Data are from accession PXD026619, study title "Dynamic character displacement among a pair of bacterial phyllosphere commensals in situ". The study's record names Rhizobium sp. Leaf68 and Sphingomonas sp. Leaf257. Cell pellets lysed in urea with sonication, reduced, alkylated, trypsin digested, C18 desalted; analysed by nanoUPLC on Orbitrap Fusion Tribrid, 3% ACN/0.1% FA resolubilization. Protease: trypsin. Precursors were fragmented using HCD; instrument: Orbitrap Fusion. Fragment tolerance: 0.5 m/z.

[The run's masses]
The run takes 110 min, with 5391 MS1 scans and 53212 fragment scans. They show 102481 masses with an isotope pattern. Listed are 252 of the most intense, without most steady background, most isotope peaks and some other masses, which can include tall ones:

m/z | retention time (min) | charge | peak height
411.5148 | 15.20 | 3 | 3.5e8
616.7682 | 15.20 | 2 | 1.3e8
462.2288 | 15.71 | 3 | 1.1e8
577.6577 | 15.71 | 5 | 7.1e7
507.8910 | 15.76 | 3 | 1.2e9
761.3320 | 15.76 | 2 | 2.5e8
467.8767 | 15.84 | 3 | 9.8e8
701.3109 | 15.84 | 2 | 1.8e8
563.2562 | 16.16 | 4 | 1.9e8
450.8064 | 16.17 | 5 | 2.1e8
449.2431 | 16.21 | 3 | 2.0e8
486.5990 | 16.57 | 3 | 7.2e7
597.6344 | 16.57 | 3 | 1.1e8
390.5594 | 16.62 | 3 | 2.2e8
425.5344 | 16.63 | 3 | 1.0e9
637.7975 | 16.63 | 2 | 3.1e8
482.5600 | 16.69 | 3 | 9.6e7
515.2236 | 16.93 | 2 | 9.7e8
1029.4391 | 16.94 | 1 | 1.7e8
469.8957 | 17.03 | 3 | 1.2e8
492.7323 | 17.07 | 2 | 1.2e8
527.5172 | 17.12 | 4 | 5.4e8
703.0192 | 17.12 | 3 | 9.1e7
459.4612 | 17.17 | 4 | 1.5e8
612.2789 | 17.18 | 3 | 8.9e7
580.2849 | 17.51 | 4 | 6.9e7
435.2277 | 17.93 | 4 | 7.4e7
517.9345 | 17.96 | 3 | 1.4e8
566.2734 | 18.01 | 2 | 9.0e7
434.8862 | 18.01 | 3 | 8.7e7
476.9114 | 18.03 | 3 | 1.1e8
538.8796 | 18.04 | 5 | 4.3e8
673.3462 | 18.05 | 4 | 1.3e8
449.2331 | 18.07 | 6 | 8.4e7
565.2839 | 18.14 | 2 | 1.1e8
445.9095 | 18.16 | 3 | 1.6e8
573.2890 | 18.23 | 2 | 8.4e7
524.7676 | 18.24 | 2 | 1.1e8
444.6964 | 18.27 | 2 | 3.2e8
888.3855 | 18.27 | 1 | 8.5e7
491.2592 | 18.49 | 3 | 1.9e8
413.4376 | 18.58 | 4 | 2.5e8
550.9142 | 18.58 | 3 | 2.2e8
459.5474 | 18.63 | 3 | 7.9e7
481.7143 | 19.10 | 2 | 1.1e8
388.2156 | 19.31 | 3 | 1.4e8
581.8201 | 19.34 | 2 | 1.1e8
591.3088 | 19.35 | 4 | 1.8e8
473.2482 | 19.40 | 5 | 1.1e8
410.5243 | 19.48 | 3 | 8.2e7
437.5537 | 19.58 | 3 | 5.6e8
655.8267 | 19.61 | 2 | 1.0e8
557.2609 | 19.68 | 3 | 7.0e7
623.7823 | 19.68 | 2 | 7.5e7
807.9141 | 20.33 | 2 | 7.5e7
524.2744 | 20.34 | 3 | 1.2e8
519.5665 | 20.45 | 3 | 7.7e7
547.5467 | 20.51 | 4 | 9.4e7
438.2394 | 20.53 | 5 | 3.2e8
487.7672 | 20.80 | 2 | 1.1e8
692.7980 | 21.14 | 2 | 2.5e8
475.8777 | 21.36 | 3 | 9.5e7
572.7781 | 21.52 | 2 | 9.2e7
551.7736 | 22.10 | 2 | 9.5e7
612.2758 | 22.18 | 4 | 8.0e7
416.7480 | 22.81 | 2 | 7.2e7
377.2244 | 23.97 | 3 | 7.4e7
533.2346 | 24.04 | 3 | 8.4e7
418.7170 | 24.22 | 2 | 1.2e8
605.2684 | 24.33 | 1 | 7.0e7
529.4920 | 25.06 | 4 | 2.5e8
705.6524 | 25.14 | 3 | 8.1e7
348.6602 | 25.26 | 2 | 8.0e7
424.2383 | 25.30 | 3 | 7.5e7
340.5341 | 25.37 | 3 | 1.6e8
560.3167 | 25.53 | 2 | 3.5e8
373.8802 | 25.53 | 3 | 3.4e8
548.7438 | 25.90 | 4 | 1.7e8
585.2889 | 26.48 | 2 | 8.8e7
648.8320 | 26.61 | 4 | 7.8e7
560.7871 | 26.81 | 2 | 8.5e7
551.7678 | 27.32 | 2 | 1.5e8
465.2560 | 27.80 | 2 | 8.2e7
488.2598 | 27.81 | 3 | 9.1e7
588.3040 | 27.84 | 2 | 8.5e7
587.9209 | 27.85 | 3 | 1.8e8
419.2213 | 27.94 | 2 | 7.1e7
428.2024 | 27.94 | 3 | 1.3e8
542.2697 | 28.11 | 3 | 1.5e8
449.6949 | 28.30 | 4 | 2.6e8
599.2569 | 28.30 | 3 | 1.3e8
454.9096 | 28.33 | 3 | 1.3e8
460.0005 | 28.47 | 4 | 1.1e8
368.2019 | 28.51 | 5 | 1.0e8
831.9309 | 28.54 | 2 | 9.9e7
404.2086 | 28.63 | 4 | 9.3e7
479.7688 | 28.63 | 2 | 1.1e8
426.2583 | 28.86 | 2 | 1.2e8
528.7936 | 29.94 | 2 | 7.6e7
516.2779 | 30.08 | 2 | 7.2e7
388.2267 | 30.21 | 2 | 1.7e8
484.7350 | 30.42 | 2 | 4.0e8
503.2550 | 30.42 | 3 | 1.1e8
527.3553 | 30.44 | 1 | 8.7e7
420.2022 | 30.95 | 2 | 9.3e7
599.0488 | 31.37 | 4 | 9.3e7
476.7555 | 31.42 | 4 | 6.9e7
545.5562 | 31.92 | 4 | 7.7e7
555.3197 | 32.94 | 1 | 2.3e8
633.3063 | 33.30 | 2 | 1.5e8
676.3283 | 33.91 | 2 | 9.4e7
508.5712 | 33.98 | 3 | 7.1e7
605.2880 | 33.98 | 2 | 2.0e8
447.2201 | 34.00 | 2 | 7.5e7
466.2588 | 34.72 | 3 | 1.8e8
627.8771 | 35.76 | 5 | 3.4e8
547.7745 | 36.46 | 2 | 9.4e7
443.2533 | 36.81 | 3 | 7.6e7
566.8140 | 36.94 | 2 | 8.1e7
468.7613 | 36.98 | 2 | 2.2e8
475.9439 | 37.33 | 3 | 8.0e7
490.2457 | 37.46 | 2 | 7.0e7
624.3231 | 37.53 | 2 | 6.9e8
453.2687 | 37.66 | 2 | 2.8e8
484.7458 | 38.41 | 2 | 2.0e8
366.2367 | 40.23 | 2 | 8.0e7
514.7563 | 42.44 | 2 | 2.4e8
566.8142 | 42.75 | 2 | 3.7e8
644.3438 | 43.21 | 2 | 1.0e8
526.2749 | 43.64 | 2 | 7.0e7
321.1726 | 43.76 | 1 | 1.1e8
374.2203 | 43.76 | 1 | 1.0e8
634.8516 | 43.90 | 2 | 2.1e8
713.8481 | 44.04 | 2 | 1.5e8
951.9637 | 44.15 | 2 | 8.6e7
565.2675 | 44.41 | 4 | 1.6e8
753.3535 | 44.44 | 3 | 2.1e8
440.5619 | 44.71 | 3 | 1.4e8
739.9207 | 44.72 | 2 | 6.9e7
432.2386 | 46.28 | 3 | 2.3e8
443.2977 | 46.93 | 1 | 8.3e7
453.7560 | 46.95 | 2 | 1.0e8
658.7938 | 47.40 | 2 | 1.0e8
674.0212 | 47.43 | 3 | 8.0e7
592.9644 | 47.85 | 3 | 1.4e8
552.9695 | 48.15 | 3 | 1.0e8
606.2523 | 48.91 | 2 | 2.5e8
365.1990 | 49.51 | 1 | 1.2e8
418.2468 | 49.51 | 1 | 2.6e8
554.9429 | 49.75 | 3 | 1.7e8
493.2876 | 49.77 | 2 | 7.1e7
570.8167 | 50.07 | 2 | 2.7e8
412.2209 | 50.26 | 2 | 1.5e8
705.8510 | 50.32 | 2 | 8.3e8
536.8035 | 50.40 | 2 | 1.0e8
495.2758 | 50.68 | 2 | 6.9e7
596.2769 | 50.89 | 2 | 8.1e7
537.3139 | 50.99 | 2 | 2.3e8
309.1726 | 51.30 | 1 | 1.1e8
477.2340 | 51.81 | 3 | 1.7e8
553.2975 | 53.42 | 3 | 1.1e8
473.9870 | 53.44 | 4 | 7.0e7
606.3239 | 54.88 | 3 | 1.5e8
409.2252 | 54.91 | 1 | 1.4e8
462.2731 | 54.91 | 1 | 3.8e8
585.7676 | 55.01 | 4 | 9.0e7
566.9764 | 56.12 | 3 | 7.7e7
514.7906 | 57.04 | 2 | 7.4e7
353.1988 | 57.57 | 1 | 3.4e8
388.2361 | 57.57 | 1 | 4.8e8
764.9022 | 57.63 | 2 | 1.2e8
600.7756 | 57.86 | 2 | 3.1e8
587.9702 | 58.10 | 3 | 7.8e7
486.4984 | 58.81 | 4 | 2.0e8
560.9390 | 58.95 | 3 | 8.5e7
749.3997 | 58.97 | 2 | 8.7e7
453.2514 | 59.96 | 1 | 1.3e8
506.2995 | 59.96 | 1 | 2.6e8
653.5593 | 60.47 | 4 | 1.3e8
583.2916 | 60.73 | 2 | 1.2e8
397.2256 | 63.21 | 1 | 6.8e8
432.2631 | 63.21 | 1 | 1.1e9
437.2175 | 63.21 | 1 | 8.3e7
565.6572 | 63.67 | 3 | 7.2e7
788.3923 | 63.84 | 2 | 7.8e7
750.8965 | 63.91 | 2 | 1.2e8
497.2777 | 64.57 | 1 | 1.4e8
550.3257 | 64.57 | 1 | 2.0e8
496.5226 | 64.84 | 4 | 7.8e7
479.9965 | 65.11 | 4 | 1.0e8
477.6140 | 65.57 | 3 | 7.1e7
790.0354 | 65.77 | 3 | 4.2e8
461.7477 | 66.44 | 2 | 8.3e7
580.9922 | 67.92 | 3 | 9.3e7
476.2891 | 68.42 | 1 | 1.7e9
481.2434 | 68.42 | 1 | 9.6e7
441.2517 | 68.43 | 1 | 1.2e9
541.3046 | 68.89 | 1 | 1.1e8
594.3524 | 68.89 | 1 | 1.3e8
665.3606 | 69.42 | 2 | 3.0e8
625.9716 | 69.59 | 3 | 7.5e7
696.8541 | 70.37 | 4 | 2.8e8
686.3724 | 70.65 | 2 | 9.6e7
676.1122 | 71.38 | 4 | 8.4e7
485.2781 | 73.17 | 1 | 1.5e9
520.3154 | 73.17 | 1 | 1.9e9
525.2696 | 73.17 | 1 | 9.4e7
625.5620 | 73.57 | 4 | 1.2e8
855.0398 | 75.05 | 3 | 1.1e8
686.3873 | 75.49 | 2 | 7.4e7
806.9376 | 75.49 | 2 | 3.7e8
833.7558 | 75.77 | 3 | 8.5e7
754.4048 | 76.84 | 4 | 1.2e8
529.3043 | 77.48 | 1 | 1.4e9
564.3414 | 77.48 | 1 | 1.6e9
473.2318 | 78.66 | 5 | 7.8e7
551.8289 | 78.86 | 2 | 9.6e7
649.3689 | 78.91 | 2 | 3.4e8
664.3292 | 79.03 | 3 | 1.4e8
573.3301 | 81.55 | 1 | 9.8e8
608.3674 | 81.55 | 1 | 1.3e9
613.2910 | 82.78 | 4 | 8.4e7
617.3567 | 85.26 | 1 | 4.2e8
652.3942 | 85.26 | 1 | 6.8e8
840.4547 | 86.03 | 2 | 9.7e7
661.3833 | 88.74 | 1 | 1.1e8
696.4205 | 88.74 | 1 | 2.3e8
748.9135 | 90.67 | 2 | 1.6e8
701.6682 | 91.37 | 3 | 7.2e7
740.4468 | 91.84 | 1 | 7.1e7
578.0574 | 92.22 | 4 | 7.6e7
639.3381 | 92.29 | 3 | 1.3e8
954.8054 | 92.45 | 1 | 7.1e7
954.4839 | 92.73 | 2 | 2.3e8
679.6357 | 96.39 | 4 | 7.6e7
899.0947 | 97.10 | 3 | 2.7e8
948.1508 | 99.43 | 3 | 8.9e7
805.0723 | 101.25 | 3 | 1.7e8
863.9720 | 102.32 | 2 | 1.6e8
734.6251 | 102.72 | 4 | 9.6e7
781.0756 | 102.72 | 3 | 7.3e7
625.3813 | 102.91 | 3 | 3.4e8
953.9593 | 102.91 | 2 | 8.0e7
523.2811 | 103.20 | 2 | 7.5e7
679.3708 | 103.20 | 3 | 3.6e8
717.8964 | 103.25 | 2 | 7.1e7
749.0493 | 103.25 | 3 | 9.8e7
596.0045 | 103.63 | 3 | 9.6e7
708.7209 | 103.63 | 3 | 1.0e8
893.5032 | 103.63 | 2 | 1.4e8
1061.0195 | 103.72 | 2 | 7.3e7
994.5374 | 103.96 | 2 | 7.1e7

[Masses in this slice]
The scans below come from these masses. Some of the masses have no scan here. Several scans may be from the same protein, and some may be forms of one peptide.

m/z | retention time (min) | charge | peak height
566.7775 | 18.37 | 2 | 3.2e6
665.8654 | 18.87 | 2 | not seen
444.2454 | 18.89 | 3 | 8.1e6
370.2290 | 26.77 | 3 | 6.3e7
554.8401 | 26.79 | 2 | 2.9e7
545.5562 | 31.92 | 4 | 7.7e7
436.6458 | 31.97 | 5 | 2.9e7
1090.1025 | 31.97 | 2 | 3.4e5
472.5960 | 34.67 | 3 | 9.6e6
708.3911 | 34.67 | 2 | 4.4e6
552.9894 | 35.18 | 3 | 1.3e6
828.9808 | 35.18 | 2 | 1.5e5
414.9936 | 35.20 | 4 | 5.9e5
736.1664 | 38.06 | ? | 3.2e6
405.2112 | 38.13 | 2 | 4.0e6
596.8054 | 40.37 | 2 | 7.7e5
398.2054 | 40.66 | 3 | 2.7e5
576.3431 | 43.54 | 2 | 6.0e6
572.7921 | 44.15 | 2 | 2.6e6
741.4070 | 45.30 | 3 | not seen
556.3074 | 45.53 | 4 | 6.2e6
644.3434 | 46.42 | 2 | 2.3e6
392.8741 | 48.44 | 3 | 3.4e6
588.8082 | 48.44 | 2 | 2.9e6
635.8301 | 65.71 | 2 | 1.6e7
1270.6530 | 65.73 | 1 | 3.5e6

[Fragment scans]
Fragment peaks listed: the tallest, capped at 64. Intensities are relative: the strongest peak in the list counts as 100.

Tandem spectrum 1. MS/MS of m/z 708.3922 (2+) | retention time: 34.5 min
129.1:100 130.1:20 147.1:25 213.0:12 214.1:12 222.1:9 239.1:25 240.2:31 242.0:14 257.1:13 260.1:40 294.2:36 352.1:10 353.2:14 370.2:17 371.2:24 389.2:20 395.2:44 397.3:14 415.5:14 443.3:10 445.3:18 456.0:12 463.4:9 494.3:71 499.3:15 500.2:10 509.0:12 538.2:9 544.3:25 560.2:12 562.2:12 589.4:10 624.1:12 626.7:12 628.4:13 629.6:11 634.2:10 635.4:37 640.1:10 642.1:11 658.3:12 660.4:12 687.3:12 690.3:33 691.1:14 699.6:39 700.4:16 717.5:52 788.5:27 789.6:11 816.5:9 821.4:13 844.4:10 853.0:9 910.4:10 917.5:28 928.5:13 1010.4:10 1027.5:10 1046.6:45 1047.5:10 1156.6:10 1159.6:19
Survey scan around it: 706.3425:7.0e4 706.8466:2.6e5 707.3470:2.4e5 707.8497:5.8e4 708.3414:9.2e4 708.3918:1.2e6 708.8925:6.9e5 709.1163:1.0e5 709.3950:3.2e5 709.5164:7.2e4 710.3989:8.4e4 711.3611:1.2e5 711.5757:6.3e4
Interpreted peaks:
- y1+, 147.1
- y2+, 260.1
- y3+, 389.2
- y5+, 589.4
- y6+, 660.4
- y7+, 717.5
- y8+, 788.5
- y8++, 395.2
- y9+, 917.5
- y10+, 1046.6
- y11+, 1159.6
- b2+, 257.1
- b3+, 370.2
- b4+, 499.3
- b5+, 628.4
- b9+, 928.5
- b10+, 1027.5
- b11+, 1156.6
- y1-H2O+, 129.1
- y3-H2O+, 371.2
- b2-H2O+, 239.1
- b2-NH3+, 240.2
- b3-NH3+, 353.2
- b12++ or y12-H2O++, 635.4
- precursor-H2O++, 699.6
- y8+ isotope, 789.6
- y10+ isotope, 1047.5
Peptide call: KQLEEAGATVELK [very strong]
Protein: Large ribosomal subunit protein bL12 (rplL, A0A147J0E5, Sphingomonas sanguinis)

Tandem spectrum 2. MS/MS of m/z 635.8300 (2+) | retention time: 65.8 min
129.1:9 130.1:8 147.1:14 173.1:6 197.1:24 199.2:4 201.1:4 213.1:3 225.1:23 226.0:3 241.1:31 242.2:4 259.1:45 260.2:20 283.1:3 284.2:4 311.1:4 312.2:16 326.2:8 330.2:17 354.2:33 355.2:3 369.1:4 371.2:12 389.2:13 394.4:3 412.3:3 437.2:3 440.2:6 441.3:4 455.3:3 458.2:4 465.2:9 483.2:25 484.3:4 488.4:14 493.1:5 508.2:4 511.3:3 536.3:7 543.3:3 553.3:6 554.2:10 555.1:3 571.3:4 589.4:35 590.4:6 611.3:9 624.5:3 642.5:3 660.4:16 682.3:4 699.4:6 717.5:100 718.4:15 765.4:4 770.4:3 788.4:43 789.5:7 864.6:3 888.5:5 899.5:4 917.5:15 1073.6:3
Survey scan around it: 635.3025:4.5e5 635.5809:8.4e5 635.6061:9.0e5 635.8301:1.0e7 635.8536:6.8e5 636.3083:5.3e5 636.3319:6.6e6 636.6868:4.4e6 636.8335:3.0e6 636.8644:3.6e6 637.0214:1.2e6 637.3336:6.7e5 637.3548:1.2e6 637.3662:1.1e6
Relative to scan 1, this peptide measures about 145.12 Da lighter. Shared peaks include scan 1's y1+, y2+, y3+, y5+, y6+, y7+, y8+ and y9+. Moved by the same mass: that scan's b3+ to 225.1 (b2+ here), b4+ to 354.2 (b3+ here), b5+ to 483.2 (b4+ here).
Interpreted peaks:
- y1+, 147.1
- y2+, 260.2
- y3+, 389.2
- y4+, 488.4
- y5+, 589.4
- y6+, 660.4
- y7+, 717.5
- y8+, 788.4
- y9+, 917.5
- b2+, 225.1
- b3+, 354.2
- b4+, 483.2
- b5+, 554.2
- b6+, 611.3
- b7+, 682.3
- y1-H2O+, 129.1
- y3-H2O+, 371.2
- y7-H2O+, 699.4
- y8-H2O+, 770.4
- y9-H2O+, 899.5
- b4-H2O+, 465.2
- b5-H2O+, 536.3
- b8-H2O+, 765.4
- b9-H2O+, 864.6
- a2+, 197.1
- a3+, 326.2
- a4+, 455.3
- b3+ isotope, 355.2
- b4+ isotope, 484.3
- b5+ isotope, 555.1
- y5+ isotope, 590.4
- y7+ isotope, 718.4
- y8+ isotope, 789.5
Peptide call: (pyro)-QLEEAGATVELK [very strong]
Protein: Large ribosomal subunit protein bL12 (rplL, A0A147J0E5, Sphingomonas sanguinis)

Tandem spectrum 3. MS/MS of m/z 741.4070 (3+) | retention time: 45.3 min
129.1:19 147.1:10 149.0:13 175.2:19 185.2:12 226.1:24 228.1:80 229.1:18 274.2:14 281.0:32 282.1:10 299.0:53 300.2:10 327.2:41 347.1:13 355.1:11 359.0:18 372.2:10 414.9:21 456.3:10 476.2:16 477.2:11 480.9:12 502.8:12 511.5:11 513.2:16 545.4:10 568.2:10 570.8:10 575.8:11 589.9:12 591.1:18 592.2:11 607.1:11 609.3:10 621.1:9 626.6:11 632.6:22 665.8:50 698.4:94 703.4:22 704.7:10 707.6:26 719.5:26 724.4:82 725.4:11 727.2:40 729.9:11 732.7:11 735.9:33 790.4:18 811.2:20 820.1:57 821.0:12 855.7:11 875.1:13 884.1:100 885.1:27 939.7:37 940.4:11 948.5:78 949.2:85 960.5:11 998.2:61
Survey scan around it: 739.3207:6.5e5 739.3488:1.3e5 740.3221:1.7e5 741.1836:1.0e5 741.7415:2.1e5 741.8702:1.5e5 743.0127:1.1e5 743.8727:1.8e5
Interpreted peaks:
- y1+, 147.1
- y3+, 347.1
- y4+, 476.2
- y5+, 591.1
- y6+, 719.5
- y7+, 790.4
- y9+, 960.5
- y9++, 480.9
- y10++, 545.4
- y11++, 609.3
- y13++, 707.6
- y15++, 820.1
- y16++, 855.7
- y16+++, 570.8
- y17++, 884.1
- y17+++, 589.9
- y18++, 948.5
- y19++, 998.2
- y19+++, 665.8
- b2+, 228.1
- b3+, 327.2
- b4+, 456.3
- b5+, 513.2
- y1-H2O+, 129.1
Peptide call: (carb)-ALVEGAPKPVKEGIAKDEAEK [moderate]
Protein: Large ribosomal subunit protein bL12 (rplL, A0A147J0E5, Sphingomonas sanguinis), if the peptide is right

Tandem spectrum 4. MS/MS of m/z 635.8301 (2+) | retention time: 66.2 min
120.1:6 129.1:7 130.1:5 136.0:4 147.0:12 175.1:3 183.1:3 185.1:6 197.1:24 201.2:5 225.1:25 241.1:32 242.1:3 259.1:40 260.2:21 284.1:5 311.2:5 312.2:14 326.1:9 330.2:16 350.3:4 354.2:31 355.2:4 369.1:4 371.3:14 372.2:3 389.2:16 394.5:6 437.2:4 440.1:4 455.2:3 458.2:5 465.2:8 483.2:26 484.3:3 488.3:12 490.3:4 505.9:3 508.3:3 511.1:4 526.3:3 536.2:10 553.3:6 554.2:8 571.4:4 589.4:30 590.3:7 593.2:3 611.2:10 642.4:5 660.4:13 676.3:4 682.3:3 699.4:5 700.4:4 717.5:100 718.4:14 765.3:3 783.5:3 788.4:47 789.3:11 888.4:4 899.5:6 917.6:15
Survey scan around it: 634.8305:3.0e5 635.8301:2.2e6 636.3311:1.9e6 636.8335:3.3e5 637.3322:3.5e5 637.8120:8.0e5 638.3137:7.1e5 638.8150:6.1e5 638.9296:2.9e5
The same precursor as scan 2 and at about the same time. Recurring here: that scan's y2+, y3+, y4+, y5+, y6+, y7+, y8+ and y9+.
Interpreted peaks:
- y1+, 147.0
- y2+, 260.2
- y3+, 389.2
- y4+, 488.3
- y5+, 589.4
- y6+, 660.4
- y7+, 717.5
- y8+, 788.4
- y9+, 917.6
- b2+, 225.1
- b3+, 354.2
- b4+, 483.2
- b5+, 554.2
- b6+, 611.2
- b7+, 682.3
- b8+, 783.5
- y1-H2O+, 129.1
- y3-H2O+, 371.3
- y6-H2O+, 642.4
- y7-H2O+, 699.4
- y9-H2O+, 899.5
- b4-H2O+, 465.2
- b5-H2O+, 536.2
- b6-H2O+, 593.2
- b8-H2O+, 765.3
- a2+, 197.1
- a3+, 326.1
- a4+, 455.2
- a5+, 526.3
- b3+ isotope, 355.2
- b4+ isotope, 484.3
- y5+ isotope, 590.3
- y7+ isotope, 718.4
- y8+ isotope, 789.3
Peptide call: (pyro)-QLEEAGATVELK [very strong]
Protein: Large ribosomal subunit protein bL12 (rplL, A0A147J0E5, Sphingomonas sanguinis)

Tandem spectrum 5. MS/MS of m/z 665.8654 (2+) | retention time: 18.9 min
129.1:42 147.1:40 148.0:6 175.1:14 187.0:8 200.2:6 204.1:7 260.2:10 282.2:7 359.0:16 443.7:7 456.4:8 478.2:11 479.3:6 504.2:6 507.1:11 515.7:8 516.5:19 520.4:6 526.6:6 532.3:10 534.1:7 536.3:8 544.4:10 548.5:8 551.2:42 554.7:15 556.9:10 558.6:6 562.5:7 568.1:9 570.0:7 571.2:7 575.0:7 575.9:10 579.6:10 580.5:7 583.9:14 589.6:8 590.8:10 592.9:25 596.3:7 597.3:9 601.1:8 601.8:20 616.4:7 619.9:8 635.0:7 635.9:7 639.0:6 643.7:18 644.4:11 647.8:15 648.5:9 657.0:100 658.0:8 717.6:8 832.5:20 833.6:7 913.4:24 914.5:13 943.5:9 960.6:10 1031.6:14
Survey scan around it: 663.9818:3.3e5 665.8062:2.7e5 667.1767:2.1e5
Interpreted peaks:
- y1+, 147.1
- y2+, 260.2
- y6+, 717.6
- y7+, 832.5
- y8+, 960.6
- y9+, 1031.6
- y9++, 516.5
- b2+, 187.0
- b9+, 943.5
- y1-H2O+, 129.1
- b3-H2O+, 282.2
- b6-H2O+, 596.3
- b6-NH3+, 597.3
- precursor-H2O++, 657.0
- y7+ isotope, 833.6
Peptide call: EGIAKDEAEKIK [very strong]
Protein: Large ribosomal subunit protein bL12 (rplL, A0A147J0E5, Sphingomonas sanguinis)

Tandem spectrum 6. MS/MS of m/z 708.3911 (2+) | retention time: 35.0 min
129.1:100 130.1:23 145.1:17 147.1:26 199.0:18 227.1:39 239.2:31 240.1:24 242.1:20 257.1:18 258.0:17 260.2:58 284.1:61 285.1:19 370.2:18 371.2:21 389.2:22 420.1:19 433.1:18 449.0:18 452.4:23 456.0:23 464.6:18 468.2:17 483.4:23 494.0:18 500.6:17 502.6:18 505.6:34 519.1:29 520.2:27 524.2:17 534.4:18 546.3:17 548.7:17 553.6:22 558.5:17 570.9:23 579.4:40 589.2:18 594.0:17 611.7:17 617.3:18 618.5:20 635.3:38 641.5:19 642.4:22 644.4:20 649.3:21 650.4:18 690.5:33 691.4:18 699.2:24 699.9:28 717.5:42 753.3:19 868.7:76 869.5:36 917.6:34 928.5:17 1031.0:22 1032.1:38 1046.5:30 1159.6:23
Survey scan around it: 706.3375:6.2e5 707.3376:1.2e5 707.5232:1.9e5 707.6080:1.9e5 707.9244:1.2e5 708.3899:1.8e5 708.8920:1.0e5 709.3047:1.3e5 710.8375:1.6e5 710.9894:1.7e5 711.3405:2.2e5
Same precursor as scan 1 and at about the same time. Shared peaks include scan 1's y1+, y2+, y3+, y5+, y7+, y9+, y10+ and y11+.
Interpreted peaks:
- y1+, 147.1
- y2+, 260.2
- y3+, 389.2
- y5+, 589.2
- y7+, 717.5
- y9+, 917.6
- y10+, 1046.5
- y11+, 1159.6
- y12++, 644.4
- b2+, 257.1
- b3+, 370.2
- b9+, 928.5
- y1-H2O+, 129.1
- y2-H2O+, 242.1
- y3-H2O+, 371.2
- y6-H2O+, 642.4
- b2-H2O+, 239.2
- b12++ or y12-H2O++, 635.3
Peptide call: KQLEEAGATVELK [very strong]
Protein: Large ribosomal subunit protein bL12 (rplL, A0A147J0E5, Sphingomonas sanguinis)

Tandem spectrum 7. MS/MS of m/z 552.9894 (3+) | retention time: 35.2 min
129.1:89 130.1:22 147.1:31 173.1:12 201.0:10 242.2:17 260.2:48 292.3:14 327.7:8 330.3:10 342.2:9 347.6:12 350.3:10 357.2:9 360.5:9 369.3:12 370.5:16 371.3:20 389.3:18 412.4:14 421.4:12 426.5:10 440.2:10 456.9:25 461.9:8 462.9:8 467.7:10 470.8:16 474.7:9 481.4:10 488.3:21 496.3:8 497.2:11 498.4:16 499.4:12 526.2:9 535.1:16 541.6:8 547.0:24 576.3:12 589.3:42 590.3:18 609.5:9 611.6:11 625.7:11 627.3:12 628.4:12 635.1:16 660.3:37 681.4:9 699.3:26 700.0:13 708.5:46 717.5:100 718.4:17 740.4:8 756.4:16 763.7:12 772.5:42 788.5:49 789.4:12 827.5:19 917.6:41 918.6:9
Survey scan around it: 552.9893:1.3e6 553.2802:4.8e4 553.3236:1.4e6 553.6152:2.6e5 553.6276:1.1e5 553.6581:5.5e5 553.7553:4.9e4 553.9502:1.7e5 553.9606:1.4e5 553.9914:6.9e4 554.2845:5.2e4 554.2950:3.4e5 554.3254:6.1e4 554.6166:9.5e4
Relative to scan 1, this peptide measures about 241.18 Da heavier. The peaks in common include that scan's y1+, y2+, y3+, y5+, y6+, y7+, y8+ and y9+. Shifted by that mass: that scan's b2+ to 498.4 (b4+ here), b4+ to 740.4 (b6+ here).
Interpreted peaks:
- y1+, 147.1
- y2+, 260.2
- y3+, 389.3
- y4+, 488.3
- y5+, 589.3
- y6+, 660.3
- y7+, 717.5
- y8+, 788.5
- y9+, 917.6
- y13++, 708.5
- y14++, 772.5
- b2+, 242.2
- b4+, 498.4
- b6+, 740.4
- b8++, 470.8
- b12++, 635.1
- y1-H2O+, 129.1
- a3+, 342.2
- b13++ or y13-H2O++, 699.3
- precursor-H2O+++, 547.0
- y5+ isotope, 590.3
- y7+ isotope, 718.4
- y8+ isotope, 789.4
- y9+ isotope, 918.6
Peptide call: IKKQLEEAGATVELK [very strong]
Protein: Large ribosomal subunit protein bL12 (rplL, A0A147J0E5, Sphingomonas sanguinis)

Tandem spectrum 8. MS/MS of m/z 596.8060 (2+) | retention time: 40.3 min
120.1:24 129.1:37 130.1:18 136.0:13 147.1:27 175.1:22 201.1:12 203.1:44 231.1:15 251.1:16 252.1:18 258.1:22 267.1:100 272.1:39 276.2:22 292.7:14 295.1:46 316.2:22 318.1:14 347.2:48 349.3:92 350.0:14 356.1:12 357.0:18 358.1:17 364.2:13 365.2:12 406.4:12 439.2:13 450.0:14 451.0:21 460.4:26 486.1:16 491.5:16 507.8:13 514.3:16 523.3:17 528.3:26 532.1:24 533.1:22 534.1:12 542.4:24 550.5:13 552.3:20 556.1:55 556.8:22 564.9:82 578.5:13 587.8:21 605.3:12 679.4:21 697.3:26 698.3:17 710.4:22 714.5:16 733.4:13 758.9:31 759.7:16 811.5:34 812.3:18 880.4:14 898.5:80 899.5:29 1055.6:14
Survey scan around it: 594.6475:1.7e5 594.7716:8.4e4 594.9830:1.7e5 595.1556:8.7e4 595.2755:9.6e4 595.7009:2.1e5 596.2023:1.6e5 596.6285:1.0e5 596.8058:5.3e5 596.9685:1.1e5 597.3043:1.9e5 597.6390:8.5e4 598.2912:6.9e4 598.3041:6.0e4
Interpreted peaks:
- y1+, 147.1
- y2+, 276.2
- y3+, 347.2
- y6+, 710.4
- y7+, 811.5
- y7++, 406.4
- y8+, 898.5
- y9++, 523.3
- b2+, 295.1
- b6+, 733.4
- y1-H2O+, 129.1
- y2-H2O+, 258.1
- b3-H2O+, 364.2
- a2+, 267.1
- precursor-H2O++, 587.8
- y7+ isotope, 812.3
- y8+ isotope, 899.5
Peptide call: M(ox)FSTLHIAEK [very strong]
Protein: DUF417 family protein (HKX05_13035, A0A7Y7QZ82, Sphingomonas sanguinis)

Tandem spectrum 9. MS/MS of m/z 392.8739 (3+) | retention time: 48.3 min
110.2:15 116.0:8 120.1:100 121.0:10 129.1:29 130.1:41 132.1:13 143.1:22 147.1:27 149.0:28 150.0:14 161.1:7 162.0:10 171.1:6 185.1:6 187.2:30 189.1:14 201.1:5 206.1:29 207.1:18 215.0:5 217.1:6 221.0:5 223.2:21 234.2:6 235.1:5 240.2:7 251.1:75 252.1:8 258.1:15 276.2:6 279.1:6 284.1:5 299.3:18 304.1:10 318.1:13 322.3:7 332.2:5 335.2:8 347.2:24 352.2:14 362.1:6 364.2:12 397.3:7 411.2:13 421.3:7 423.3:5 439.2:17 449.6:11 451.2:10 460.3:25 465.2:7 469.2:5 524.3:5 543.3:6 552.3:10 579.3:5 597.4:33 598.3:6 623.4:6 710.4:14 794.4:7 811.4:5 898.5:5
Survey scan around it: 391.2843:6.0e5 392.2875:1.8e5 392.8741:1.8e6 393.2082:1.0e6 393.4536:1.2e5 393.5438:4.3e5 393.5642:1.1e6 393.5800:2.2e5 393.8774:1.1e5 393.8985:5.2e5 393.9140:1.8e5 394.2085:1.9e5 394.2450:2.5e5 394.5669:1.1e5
Compared with scan 8, the neutral mass is about 16.00 Da lighter. The peaks in common include scan 8's y1+, y2+, y3+, y6+, y7+ and y8+. Shifted by that mass: that scan's b2+ to 279.1.
Interpreted peaks:
- y1+, 147.1
- y2+, 276.2
- y3+, 347.2
- y4+, 460.3
- y5+, 597.4
- y5++, 299.3
- y6+, 710.4
- y7+, 811.4
- y8+, 898.5
- y8++, 449.6
- b2+, 279.1
- b8++, 451.2
- y1-H2O+, 129.1
- y1-NH3+, 130.1
- y2-H2O+, 258.1
- y5-H2O+, 579.3
- a2+, 251.1
- a4+, 439.2
- immonium H, 110.2
- immonium F, 120.1
- y5+ isotope, 598.3
Peptide call: MFSTLHIAEK [very strong]
Protein: DUF417 family protein (HKX05_13035, A0A7Y7QZ82, Sphingomonas sanguinis)

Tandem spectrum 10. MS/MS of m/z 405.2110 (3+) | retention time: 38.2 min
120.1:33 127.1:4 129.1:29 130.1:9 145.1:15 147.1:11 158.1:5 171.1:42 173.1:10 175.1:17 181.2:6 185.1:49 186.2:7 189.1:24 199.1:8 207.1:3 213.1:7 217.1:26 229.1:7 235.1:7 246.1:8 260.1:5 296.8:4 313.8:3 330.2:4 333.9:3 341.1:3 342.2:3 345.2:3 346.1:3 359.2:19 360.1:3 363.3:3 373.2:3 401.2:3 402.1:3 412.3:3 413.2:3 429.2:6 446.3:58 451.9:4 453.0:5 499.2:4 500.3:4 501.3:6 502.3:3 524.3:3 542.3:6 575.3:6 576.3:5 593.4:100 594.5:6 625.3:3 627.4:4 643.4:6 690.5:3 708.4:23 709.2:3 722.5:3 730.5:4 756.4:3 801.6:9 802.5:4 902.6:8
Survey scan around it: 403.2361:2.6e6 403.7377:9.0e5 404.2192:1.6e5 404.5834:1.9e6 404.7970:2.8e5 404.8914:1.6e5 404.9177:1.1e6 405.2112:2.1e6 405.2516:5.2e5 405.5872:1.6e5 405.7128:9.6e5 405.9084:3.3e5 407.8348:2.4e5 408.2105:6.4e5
Interpreted peaks: -
Peptide call: no confident match

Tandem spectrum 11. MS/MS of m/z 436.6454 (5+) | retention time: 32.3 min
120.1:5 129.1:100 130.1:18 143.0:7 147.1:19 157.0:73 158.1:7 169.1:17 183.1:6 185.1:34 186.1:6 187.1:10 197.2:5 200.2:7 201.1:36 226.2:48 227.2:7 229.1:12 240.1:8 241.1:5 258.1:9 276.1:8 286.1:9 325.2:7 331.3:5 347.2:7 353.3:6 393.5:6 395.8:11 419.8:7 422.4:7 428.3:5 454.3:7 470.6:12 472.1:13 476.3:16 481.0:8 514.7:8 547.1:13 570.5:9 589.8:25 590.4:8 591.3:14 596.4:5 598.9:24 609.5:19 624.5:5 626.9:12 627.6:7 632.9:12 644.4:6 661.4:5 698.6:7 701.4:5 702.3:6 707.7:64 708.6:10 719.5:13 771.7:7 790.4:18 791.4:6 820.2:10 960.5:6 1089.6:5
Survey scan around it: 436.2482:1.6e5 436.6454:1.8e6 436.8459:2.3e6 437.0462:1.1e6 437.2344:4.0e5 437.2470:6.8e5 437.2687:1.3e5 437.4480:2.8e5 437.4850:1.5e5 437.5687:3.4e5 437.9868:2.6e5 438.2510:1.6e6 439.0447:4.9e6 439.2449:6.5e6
Interpreted peaks:
- y1+, 147.1
- y2+, 276.1
- y3+, 347.2
- y4+, 476.3
- y5+, 591.3
- y6+, 719.5
- y7+, 790.4
- y7++, 395.8
- y9+, 960.5
- y9++, 481.0
- y10+, 1089.6
- y11++, 609.5
- y13++, 707.7
- y14++, 771.7
- y14+++, 514.7
- y15++, 820.2
- y15+++, 547.1
- y17+++, 589.8
- y18+++, 632.9
- b2+, 185.1
- y1-H2O+, 129.1
- y2-H2O+, 258.1
- y6-H2O+, 701.4
- y6-NH3+, 702.3
- a2+, 157.0
- y7+ isotope, 791.4
Peptide call: ALVEGAPKPVKEGIAKDEAEK [very strong]
Protein: Large ribosomal subunit protein bL12 (rplL, A0A147J0E5, Sphingomonas sanguinis)

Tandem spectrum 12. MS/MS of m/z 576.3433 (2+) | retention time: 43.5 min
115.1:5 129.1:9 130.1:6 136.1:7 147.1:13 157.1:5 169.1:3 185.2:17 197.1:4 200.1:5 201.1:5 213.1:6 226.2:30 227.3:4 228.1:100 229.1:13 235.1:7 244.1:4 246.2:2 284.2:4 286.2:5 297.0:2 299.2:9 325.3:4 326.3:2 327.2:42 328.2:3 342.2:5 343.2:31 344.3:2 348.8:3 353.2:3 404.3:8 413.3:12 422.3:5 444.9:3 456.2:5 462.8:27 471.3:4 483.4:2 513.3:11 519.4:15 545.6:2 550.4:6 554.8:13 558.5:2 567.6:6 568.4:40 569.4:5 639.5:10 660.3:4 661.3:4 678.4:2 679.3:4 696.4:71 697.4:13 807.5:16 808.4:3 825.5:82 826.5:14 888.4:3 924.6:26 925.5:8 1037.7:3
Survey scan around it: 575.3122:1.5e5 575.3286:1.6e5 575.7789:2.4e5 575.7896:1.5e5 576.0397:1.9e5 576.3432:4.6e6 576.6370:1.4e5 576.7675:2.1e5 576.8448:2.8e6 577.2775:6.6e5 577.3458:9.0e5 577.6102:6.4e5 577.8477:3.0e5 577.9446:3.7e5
Interpreted peaks:
- y1+, 147.1
- y2+, 246.2
- y3+, 343.2
- y4+, 471.3
- y5+, 568.4
- y6+, 639.5
- y7+, 696.4
- y7++, 348.8
- y8+, 825.5
- y8++, 413.3
- y9+, 924.6
- y9++, 462.8
- y10+, 1037.7
- y10++, 519.4
- b1+, 115.1
- b2+, 228.1
- b3+, 327.2
- b4+, 456.2
- b5+, 513.3
- y1-H2O+, 129.1
- y3-H2O+, 325.3
- y5-H2O+, 550.4
- y7-H2O+, 678.4
- y7-NH3+, 679.3
- y8-H2O+, 807.5
- b9-H2O+, 888.4
- a2+, 200.1
- a3+, 299.2
- y5+ isotope, 569.4
- y7+ isotope, 697.4
- y8+ isotope, 826.5
- y9+ isotope, 925.5
Peptide call: (carb)-ALVEGAPKPVK [strong]
Protein: Large ribosomal subunit protein bL12 (rplL, A0A147J0E5, Sphingomonas sanguinis)

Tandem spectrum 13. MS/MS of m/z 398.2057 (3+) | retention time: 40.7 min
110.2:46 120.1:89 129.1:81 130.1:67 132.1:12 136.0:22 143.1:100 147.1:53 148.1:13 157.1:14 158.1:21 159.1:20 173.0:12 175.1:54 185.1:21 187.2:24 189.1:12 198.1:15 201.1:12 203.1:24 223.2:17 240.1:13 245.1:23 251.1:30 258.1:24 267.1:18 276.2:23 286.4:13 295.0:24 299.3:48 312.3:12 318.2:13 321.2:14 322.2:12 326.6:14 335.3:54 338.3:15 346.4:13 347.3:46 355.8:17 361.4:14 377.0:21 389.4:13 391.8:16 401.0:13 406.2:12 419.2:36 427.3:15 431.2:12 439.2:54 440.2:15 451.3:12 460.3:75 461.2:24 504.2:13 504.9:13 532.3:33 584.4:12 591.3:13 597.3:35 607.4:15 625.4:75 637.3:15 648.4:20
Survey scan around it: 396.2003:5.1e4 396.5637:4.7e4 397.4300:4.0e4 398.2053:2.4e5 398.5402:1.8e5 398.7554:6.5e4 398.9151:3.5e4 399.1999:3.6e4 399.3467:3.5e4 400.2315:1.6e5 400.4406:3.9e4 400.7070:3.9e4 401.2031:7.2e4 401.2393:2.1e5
The same neutral mass as scan 8, at another charge and at about the same time. Recurring here: scan 8's y1+, y2+, y3+ and y7++.
Interpreted peaks:
- y1+, 147.1
- y2+, 276.2
- y3+, 347.3
- y4+, 460.3
- y5+, 597.3
- y5++, 299.3
- y6++, 355.8
- y7++, 406.2
- y1-H2O+, 129.1
- y2-H2O+, 258.1
- a2+, 267.1
- immonium H, 110.2
- immonium F, 120.1
- y4+ isotope, 461.2
Peptide call: M(ox)FSTLHIAEK [very strong]
Protein: DUF417 family protein (HKX05_13035, A0A7Y7QZ82, Sphingomonas sanguinis)

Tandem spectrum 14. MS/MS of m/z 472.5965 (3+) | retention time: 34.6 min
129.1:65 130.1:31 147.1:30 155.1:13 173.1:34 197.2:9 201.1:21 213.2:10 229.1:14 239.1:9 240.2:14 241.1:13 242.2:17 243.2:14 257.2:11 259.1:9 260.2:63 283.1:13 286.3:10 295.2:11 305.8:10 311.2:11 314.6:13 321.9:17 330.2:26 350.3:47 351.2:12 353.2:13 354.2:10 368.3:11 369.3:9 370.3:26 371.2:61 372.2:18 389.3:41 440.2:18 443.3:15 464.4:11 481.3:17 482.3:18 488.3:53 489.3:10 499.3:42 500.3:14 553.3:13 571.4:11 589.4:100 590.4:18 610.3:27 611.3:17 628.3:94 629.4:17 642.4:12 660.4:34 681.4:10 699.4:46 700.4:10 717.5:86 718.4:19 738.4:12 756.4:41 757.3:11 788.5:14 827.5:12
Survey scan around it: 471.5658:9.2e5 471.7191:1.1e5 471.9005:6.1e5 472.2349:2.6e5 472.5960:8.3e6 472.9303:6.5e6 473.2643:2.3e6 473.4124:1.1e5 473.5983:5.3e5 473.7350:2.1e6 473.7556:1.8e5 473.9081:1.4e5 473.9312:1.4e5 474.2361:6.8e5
The same neutral mass as scan 6, at another charge and at about the same time. The peaks in common include that scan's b2+, y1+, y2+, y3+, y5+ and y7+.
Interpreted peaks:
- y1+, 147.1
- y2+, 260.2
- y3+, 389.3
- y4+, 488.3
- y5+, 589.4
- y5++, 295.2
- y6+, 660.4
- y7+, 717.5
- y8+, 788.5
- b2+, 257.2
- b4+, 499.3
- b5+, 628.3
- b6+, 699.4
- b6++, 350.3
- b7+, 756.4
- b8+, 827.5
- y2-H2O+, 242.2
- b2-NH3+, 240.2
- b3-NH3+, 353.2
- b4-H2O+, 481.3
- b4-NH3+, 482.3
- b5-H2O+, 610.3
- b6-H2O+, 681.4
- b7-H2O+, 738.4
- y1-H2O+ or b2++, 129.1
- y5-H2O+ or y11-H2O++, 571.4
- y4+ isotope, 489.3
- b4+ isotope, 500.3
- y5+ isotope, 590.4
- b5+ isotope, 629.4
- b6+ isotope, 700.4
- y7+ isotope, 718.4
- b7+ isotope, 757.3
Peptide call: KQLEEAGATVELK [very strong]
Protein: Large ribosomal subunit protein bL12 (rplL, A0A147J0E5, Sphingomonas sanguinis)

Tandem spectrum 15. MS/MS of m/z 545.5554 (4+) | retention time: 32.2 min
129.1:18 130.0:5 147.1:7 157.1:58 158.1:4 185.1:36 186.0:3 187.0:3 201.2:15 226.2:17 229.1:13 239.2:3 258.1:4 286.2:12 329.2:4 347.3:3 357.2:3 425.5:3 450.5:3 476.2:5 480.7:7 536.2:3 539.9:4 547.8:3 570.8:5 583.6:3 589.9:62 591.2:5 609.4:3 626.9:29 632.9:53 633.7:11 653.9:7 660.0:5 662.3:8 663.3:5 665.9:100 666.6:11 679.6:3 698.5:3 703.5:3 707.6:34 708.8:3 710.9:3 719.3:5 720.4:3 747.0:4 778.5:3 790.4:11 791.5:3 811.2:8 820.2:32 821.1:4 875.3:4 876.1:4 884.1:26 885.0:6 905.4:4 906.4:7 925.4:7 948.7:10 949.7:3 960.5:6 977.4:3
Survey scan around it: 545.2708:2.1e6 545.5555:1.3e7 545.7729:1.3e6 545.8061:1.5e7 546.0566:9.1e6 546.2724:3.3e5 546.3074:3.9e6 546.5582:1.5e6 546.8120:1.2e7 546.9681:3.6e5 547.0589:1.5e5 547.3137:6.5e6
Same neutral mass as scan 11, at another charge and at about the same time. Recurring here: that scan's y6+, y7+, y9+, y11++, y13++, y15++, y17+++ and y18+++.
Interpreted peaks:
- y1+, 147.1
- y3+, 347.3
- y4+, 476.2
- y5+, 591.2
- y6+, 719.3
- y7+, 790.4
- y9+, 960.5
- y11++, 609.4
- y13++, 707.6
- y15++, 820.2
- y17++, 884.1
- y17+++, 589.9
- y18++, 948.7
- y18+++, 632.9
- y19+++, 665.9
- b2+, 185.1
- y1-H2O+, 129.1
- y2-H2O+, 258.1
- y3-H2O+, 329.2
- y18-H2O+++, 626.9
- a2+, 157.1
- y6+ isotope, 720.4
- y7+ isotope, 791.5
Peptide call: ALVEGAPKPVKEGIAKDEAEK [very strong]
Protein: Large ribosomal subunit protein bL12 (rplL, A0A147J0E5, Sphingomonas sanguinis)

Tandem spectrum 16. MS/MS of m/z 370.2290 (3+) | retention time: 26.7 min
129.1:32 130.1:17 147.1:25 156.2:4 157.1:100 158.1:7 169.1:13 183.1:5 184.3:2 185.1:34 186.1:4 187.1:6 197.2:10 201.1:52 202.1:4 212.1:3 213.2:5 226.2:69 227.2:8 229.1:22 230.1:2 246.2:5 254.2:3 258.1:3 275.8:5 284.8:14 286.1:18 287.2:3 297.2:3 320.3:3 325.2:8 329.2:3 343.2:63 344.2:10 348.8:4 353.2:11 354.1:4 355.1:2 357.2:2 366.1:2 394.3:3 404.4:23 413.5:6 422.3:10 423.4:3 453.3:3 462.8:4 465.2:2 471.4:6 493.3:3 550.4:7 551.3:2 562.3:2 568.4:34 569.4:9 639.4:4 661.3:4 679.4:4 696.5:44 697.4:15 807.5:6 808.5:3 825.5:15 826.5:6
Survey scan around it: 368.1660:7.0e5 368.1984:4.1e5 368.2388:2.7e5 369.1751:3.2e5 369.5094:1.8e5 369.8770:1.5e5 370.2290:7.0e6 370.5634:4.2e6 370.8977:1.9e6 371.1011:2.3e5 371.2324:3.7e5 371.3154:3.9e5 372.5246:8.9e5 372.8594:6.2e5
Against scan 12, the neutral mass is about 43.01 Da lighter. Shared peaks include that scan's y3+, y4+, y5+, y6+, y7+, y7++, y8+ and y9++. Shifted by that mass: scan 12's b2+ to 185.1.
Interpreted peaks:
- y1+, 147.1
- y2+, 246.2
- y3+, 343.2
- y4+, 471.4
- y5+, 568.4
- y5++, 284.8
- y6+, 639.4
- y7+, 696.5
- y7++, 348.8
- y8+, 825.5
- y9++, 462.8
- b2+, 185.1
- y1-H2O+, 129.1
- y2-NH3+, 229.1
- y3-H2O+, 325.2
- y8-H2O+, 807.5
- y8-H2O++, 404.4
- a2+, 157.1
- y5+ isotope, 569.4
- y7+ isotope, 697.4
- y8-H2O+ isotope, 808.5
- y8+ isotope, 826.5
Peptide call: ALVEGAPKPVK [very strong]
Protein: Large ribosomal subunit protein bL12 (rplL, A0A147J0E5, Sphingomonas sanguinis)

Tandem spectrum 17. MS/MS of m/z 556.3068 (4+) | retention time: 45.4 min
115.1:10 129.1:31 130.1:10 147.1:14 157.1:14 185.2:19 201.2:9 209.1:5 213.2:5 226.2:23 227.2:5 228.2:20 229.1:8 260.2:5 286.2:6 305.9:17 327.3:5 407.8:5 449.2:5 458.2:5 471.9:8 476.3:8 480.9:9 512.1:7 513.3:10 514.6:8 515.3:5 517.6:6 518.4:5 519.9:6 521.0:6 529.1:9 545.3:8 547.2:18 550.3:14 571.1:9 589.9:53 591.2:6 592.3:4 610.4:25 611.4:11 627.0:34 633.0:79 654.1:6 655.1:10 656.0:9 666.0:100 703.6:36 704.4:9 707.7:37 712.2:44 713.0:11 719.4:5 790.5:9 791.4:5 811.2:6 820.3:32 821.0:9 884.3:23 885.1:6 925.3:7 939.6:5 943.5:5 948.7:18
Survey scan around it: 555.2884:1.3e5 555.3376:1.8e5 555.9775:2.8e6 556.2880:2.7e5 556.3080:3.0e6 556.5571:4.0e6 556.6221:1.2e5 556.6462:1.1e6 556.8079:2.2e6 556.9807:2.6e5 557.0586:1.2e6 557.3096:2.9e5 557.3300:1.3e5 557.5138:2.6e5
Compared with scan 15, this peptide measures about 43.01 Da heavier. Recurring here: that scan's y7+, y13++, y15++, y17++, y17+++, y18++, y18+++ and y19+++. Moved by the same mass: that scan's b2+ to 228.2.
Interpreted peaks:
- y1+, 147.1
- y4+, 476.3
- y6+, 719.4
- y7+, 790.5
- y9++, 480.9
- y10++, 545.3
- y13++, 707.7
- y15++, 820.3
- y15+++, 547.2
- y17++, 884.3
- y17+++, 589.9
- y18++, 948.7
- y18+++, 633.0
- y19+++, 666.0
- y20+++, 703.6
- b1+, 115.1
- b2+, 228.2
- b3+, 327.3
- b5+, 513.3
- y1-H2O+, 129.1
- y4-H2O+, 458.2
- y9-NH3+, 943.5
Peptide call: (carb)-ALVEGAPKPVKEGIAKDEAEK [moderate]
Protein: Large ribosomal subunit protein bL12 (rplL, A0A147J0E5, Sphingomonas sanguinis), if the peptide is right

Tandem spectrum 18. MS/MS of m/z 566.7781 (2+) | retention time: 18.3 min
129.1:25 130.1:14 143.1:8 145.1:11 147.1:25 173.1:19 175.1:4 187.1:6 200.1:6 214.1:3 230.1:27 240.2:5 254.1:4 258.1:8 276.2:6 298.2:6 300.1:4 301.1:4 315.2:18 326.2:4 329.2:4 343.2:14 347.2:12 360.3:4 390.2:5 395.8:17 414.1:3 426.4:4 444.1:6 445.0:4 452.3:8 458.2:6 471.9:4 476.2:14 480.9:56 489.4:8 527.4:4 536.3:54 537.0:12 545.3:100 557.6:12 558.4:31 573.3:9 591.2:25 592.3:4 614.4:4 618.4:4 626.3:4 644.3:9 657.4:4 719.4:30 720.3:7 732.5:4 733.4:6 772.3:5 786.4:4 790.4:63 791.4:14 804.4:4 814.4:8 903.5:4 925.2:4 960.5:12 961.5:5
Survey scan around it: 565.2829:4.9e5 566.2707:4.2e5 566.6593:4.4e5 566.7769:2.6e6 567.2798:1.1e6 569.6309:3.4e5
Relative to scan 11, this peptide measures about 1046.65 Da lighter. Recurring here: that scan's y3+, y4+, y5+, y6+, y7+, y7++, y9+ and y9++.
Interpreted peaks:
- y1+, 147.1
- y2+, 276.2
- y3+, 347.2
- y4+, 476.2
- y5+, 591.2
- y6+, 719.4
- y6++, 360.3
- y7+, 790.4
- y7++, 395.8
- y8+, 903.5
- y8++, 452.3
- y9+, 960.5
- y9++, 480.9
- b1+, 173.1
- b2+, 230.1
- b3+, 343.2
- b4+, 414.1
- b6+, 657.4
- b7+, 786.4
- y1-H2O+, 129.1
- y2-H2O+, 258.1
- y4-H2O+, 458.2
- y5-H2O+, 573.3
- y7-H2O+, 772.3
- a1+, 145.1
- a3+, 315.2
- y5+ isotope, 592.3
- y6+ isotope, 720.3
- y7+ isotope, 791.4
- y9+ isotope, 961.5
Peptide call: (carb)-EGIAKDEAEK [strong]
Protein: Large ribosomal subunit protein bL12 (rplL, A0A147J0E5, Sphingomonas sanguinis)

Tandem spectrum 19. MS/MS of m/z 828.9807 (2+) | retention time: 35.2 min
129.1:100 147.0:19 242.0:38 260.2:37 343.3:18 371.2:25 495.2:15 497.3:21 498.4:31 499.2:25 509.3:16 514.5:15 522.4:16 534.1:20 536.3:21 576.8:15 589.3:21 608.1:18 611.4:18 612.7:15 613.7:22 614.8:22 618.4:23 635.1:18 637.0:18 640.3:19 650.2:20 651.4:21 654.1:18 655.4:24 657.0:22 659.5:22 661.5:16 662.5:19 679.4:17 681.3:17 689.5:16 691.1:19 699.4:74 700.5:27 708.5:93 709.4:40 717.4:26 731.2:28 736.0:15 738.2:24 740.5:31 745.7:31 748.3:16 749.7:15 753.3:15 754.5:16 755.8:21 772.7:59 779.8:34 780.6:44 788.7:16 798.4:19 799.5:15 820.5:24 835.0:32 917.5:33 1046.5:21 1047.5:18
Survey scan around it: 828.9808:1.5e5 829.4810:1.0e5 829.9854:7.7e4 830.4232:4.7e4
Same neutral mass as scan 7, at another charge and at about the same time. Shared peaks include scan 7's b6+, y1+, y2+, y5+, y7+, y9+, y13++ and y14++.
Interpreted peaks:
- y1+, 147.0
- y2+, 260.2
- y5+, 589.3
- y7+, 717.4
- y9+, 917.5
- y10+, 1046.5
- y13++, 708.5
- y14++, 772.7
- b4+, 498.4
- b5+, 611.4
- b6+, 740.5
- y1-H2O+, 129.1
Peptide call: IKKQLEEAGATVELK [very strong]
Protein: Large ribosomal subunit protein bL12 (rplL, A0A147J0E5, Sphingomonas sanguinis)

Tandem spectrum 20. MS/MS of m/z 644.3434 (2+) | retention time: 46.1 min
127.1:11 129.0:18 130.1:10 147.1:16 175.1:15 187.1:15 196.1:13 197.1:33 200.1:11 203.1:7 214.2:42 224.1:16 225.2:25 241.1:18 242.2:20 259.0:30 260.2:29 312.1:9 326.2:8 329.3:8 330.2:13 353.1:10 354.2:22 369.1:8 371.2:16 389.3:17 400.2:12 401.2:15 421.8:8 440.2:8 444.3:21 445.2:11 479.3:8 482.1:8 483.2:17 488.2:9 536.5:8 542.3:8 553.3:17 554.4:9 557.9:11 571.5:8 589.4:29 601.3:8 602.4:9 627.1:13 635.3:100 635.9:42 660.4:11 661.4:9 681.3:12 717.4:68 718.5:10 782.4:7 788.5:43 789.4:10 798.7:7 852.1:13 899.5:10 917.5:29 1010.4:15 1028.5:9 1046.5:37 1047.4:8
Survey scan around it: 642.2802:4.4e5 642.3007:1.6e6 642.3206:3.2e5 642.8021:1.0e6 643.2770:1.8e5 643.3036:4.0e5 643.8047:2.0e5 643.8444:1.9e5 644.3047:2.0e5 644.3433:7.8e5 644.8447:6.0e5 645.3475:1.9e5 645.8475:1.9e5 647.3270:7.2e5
Compared with scan 4, the neutral mass is about 17.03 Da heavier. Recurring here: scan 4's y2+, y3+, y4+, y5+, y6+, y7+, y8+ and y9+. Moved by the same mass: scan 4's b2+ to 242.2, b3+ to 371.2.
Interpreted peaks:
- y1+, 147.1
- y2+, 260.2
- y3+, 389.3
- y4+, 488.2
- y5+, 589.4
- y6+, 660.4
- y7+, 717.4
- y8+, 788.5
- y9+, 917.5
- y10+, 1046.5
- b2+, 242.2
- b3+, 371.2
- b9+, 899.5
- b10+, 1028.5
- y1-H2O+, 129.0
- b2-H2O+, 224.1
- b2-NH3+, 225.2
- b3-H2O+, 353.1
- b3-NH3+, 354.2
- b4-H2O+, 482.1
- b4-NH3+, 483.2
- b5-H2O+, 553.3
- b7-H2O+, 681.3
- b8-H2O+, 782.4
- b10-H2O+, 1010.4
- a2+, 214.2
- precursor-H2O++, 635.3
- y7+ isotope, 718.5
- y8+ isotope, 789.4
- y10+ isotope, 1047.4
Peptide call: QLEEAGATVELK [very strong]
Protein: Large ribosomal subunit protein bL12 (rplL, A0A147J0E5, Sphingomonas sanguinis)

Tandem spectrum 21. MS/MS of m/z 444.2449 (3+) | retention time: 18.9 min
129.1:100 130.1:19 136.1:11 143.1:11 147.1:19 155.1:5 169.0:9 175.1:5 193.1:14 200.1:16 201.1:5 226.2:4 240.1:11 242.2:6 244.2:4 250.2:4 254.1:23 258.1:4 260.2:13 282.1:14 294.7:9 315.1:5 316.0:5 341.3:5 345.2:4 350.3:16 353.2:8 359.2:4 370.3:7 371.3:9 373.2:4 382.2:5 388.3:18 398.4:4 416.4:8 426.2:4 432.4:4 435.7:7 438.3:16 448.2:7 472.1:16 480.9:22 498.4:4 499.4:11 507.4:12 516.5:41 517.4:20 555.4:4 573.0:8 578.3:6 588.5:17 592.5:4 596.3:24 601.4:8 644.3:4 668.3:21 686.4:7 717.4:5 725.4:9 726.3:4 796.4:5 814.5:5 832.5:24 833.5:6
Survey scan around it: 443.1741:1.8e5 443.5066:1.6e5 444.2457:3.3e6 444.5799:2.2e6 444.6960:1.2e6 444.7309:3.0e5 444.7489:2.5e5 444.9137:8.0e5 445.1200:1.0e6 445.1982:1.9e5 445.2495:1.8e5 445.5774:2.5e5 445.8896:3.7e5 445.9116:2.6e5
The same neutral mass as scan 5, at another charge and at about the same time. Recurring here: scan 5's y1+, y2+, y6+, y7+ and y9++.
Interpreted peaks:
- y1+, 147.1
- y2+, 260.2
- y3+, 388.3
- y4+, 517.4
- y5+, 588.5
- y5++, 294.7
- y6+, 717.4
- y6++, 359.2
- y6+++, 240.1
- y7+, 832.5
- y8++, 480.9
- y9++, 516.5
- y10++, 573.0
- y11++, 601.4
- y1-H2O+, 129.1
- y3-H2O+, 370.3
- y6-H2O++, 350.3
- y9-H2O++, 507.4
- b3-H2O+, 282.1
- b4-H2O+, 353.2
- b6-H2O+, 596.3
- b7-H2O+, 725.4
- b8-H2O+, 796.4
- b4+ or y3-NH3+, 371.3
- b5+ or y4-H2O+, 499.4
- precursor-H2O+++, 438.3
- y7+ isotope, 833.5
Peptide call: EGIAKDEAEKIK [very strong]
Protein: Large ribosomal subunit protein bL12 (rplL, A0A147J0E5, Sphingomonas sanguinis)

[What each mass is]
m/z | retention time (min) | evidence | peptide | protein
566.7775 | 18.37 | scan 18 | (carb)-EGIAKDEAEK | rplL
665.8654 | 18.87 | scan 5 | EGIAKDEAEKIK | rplL
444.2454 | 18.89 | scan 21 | EGIAKDEAEKIK | rplL
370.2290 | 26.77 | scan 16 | ALVEGAPKPVK | rplL
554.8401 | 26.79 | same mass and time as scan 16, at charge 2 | ALVEGAPKPVK | rplL
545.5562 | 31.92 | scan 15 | ALVEGAPKPVKEGIAKDEAEK | rplL
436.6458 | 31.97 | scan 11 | ALVEGAPKPVKEGIAKDEAEK | rplL
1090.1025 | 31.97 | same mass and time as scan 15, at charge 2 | ALVEGAPKPVKEGIAKDEAEK | rplL
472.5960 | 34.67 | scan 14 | KQLEEAGATVELK | rplL
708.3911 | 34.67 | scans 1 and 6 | KQLEEAGATVELK | rplL
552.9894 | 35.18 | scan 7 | IKKQLEEAGATVELK | rplL
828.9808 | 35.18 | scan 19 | IKKQLEEAGATVELK | rplL
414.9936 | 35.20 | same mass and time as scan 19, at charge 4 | IKKQLEEAGATVELK | rplL
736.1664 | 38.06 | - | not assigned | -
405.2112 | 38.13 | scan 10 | not assigned | -
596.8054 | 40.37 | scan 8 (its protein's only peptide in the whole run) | M(ox)FSTLHIAEK | DUF417 family protein (A0A7Y7QZ82) (rests on one peptide)
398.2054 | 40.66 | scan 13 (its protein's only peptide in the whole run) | M(ox)FSTLHIAEK | DUF417 family protein (A0A7Y7QZ82) (rests on one peptide)
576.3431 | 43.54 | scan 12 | (carb)-ALVEGAPKPVK | rplL
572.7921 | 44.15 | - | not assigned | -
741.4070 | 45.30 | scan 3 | (carb)-ALVEGAPKPVKEGIAKDEAEK (uncertain) | rplL, if the peptide is right
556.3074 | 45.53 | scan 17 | (carb)-ALVEGAPKPVKEGIAKDEAEK (uncertain) | rplL, if the peptide is right
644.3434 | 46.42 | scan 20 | QLEEAGATVELK | rplL
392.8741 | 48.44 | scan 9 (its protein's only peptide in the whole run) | MFSTLHIAEK | DUF417 family protein (A0A7Y7QZ82) (rests on one peptide)
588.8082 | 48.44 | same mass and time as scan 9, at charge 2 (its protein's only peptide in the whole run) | MFSTLHIAEK | DUF417 family protein (A0A7Y7QZ82) (rests on one peptide)
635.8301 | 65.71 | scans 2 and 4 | (pyro)-QLEEAGATVELK | rplL
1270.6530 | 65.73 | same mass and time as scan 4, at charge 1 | (pyro)-QLEEAGATVELK | rplL

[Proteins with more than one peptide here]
- Scans 1, 2, 4, 5, 6, 7, 11, 12, 14, 15, 16, 18, 19, 20 and 21: 7 peptides of Large ribosomal subunit protein bL12 (rplL, A0A147J0E5, Sphingomonas sanguinis). These scans cover residues 89-124 of its 124 residues. Scans 3 and 17 may belong here too.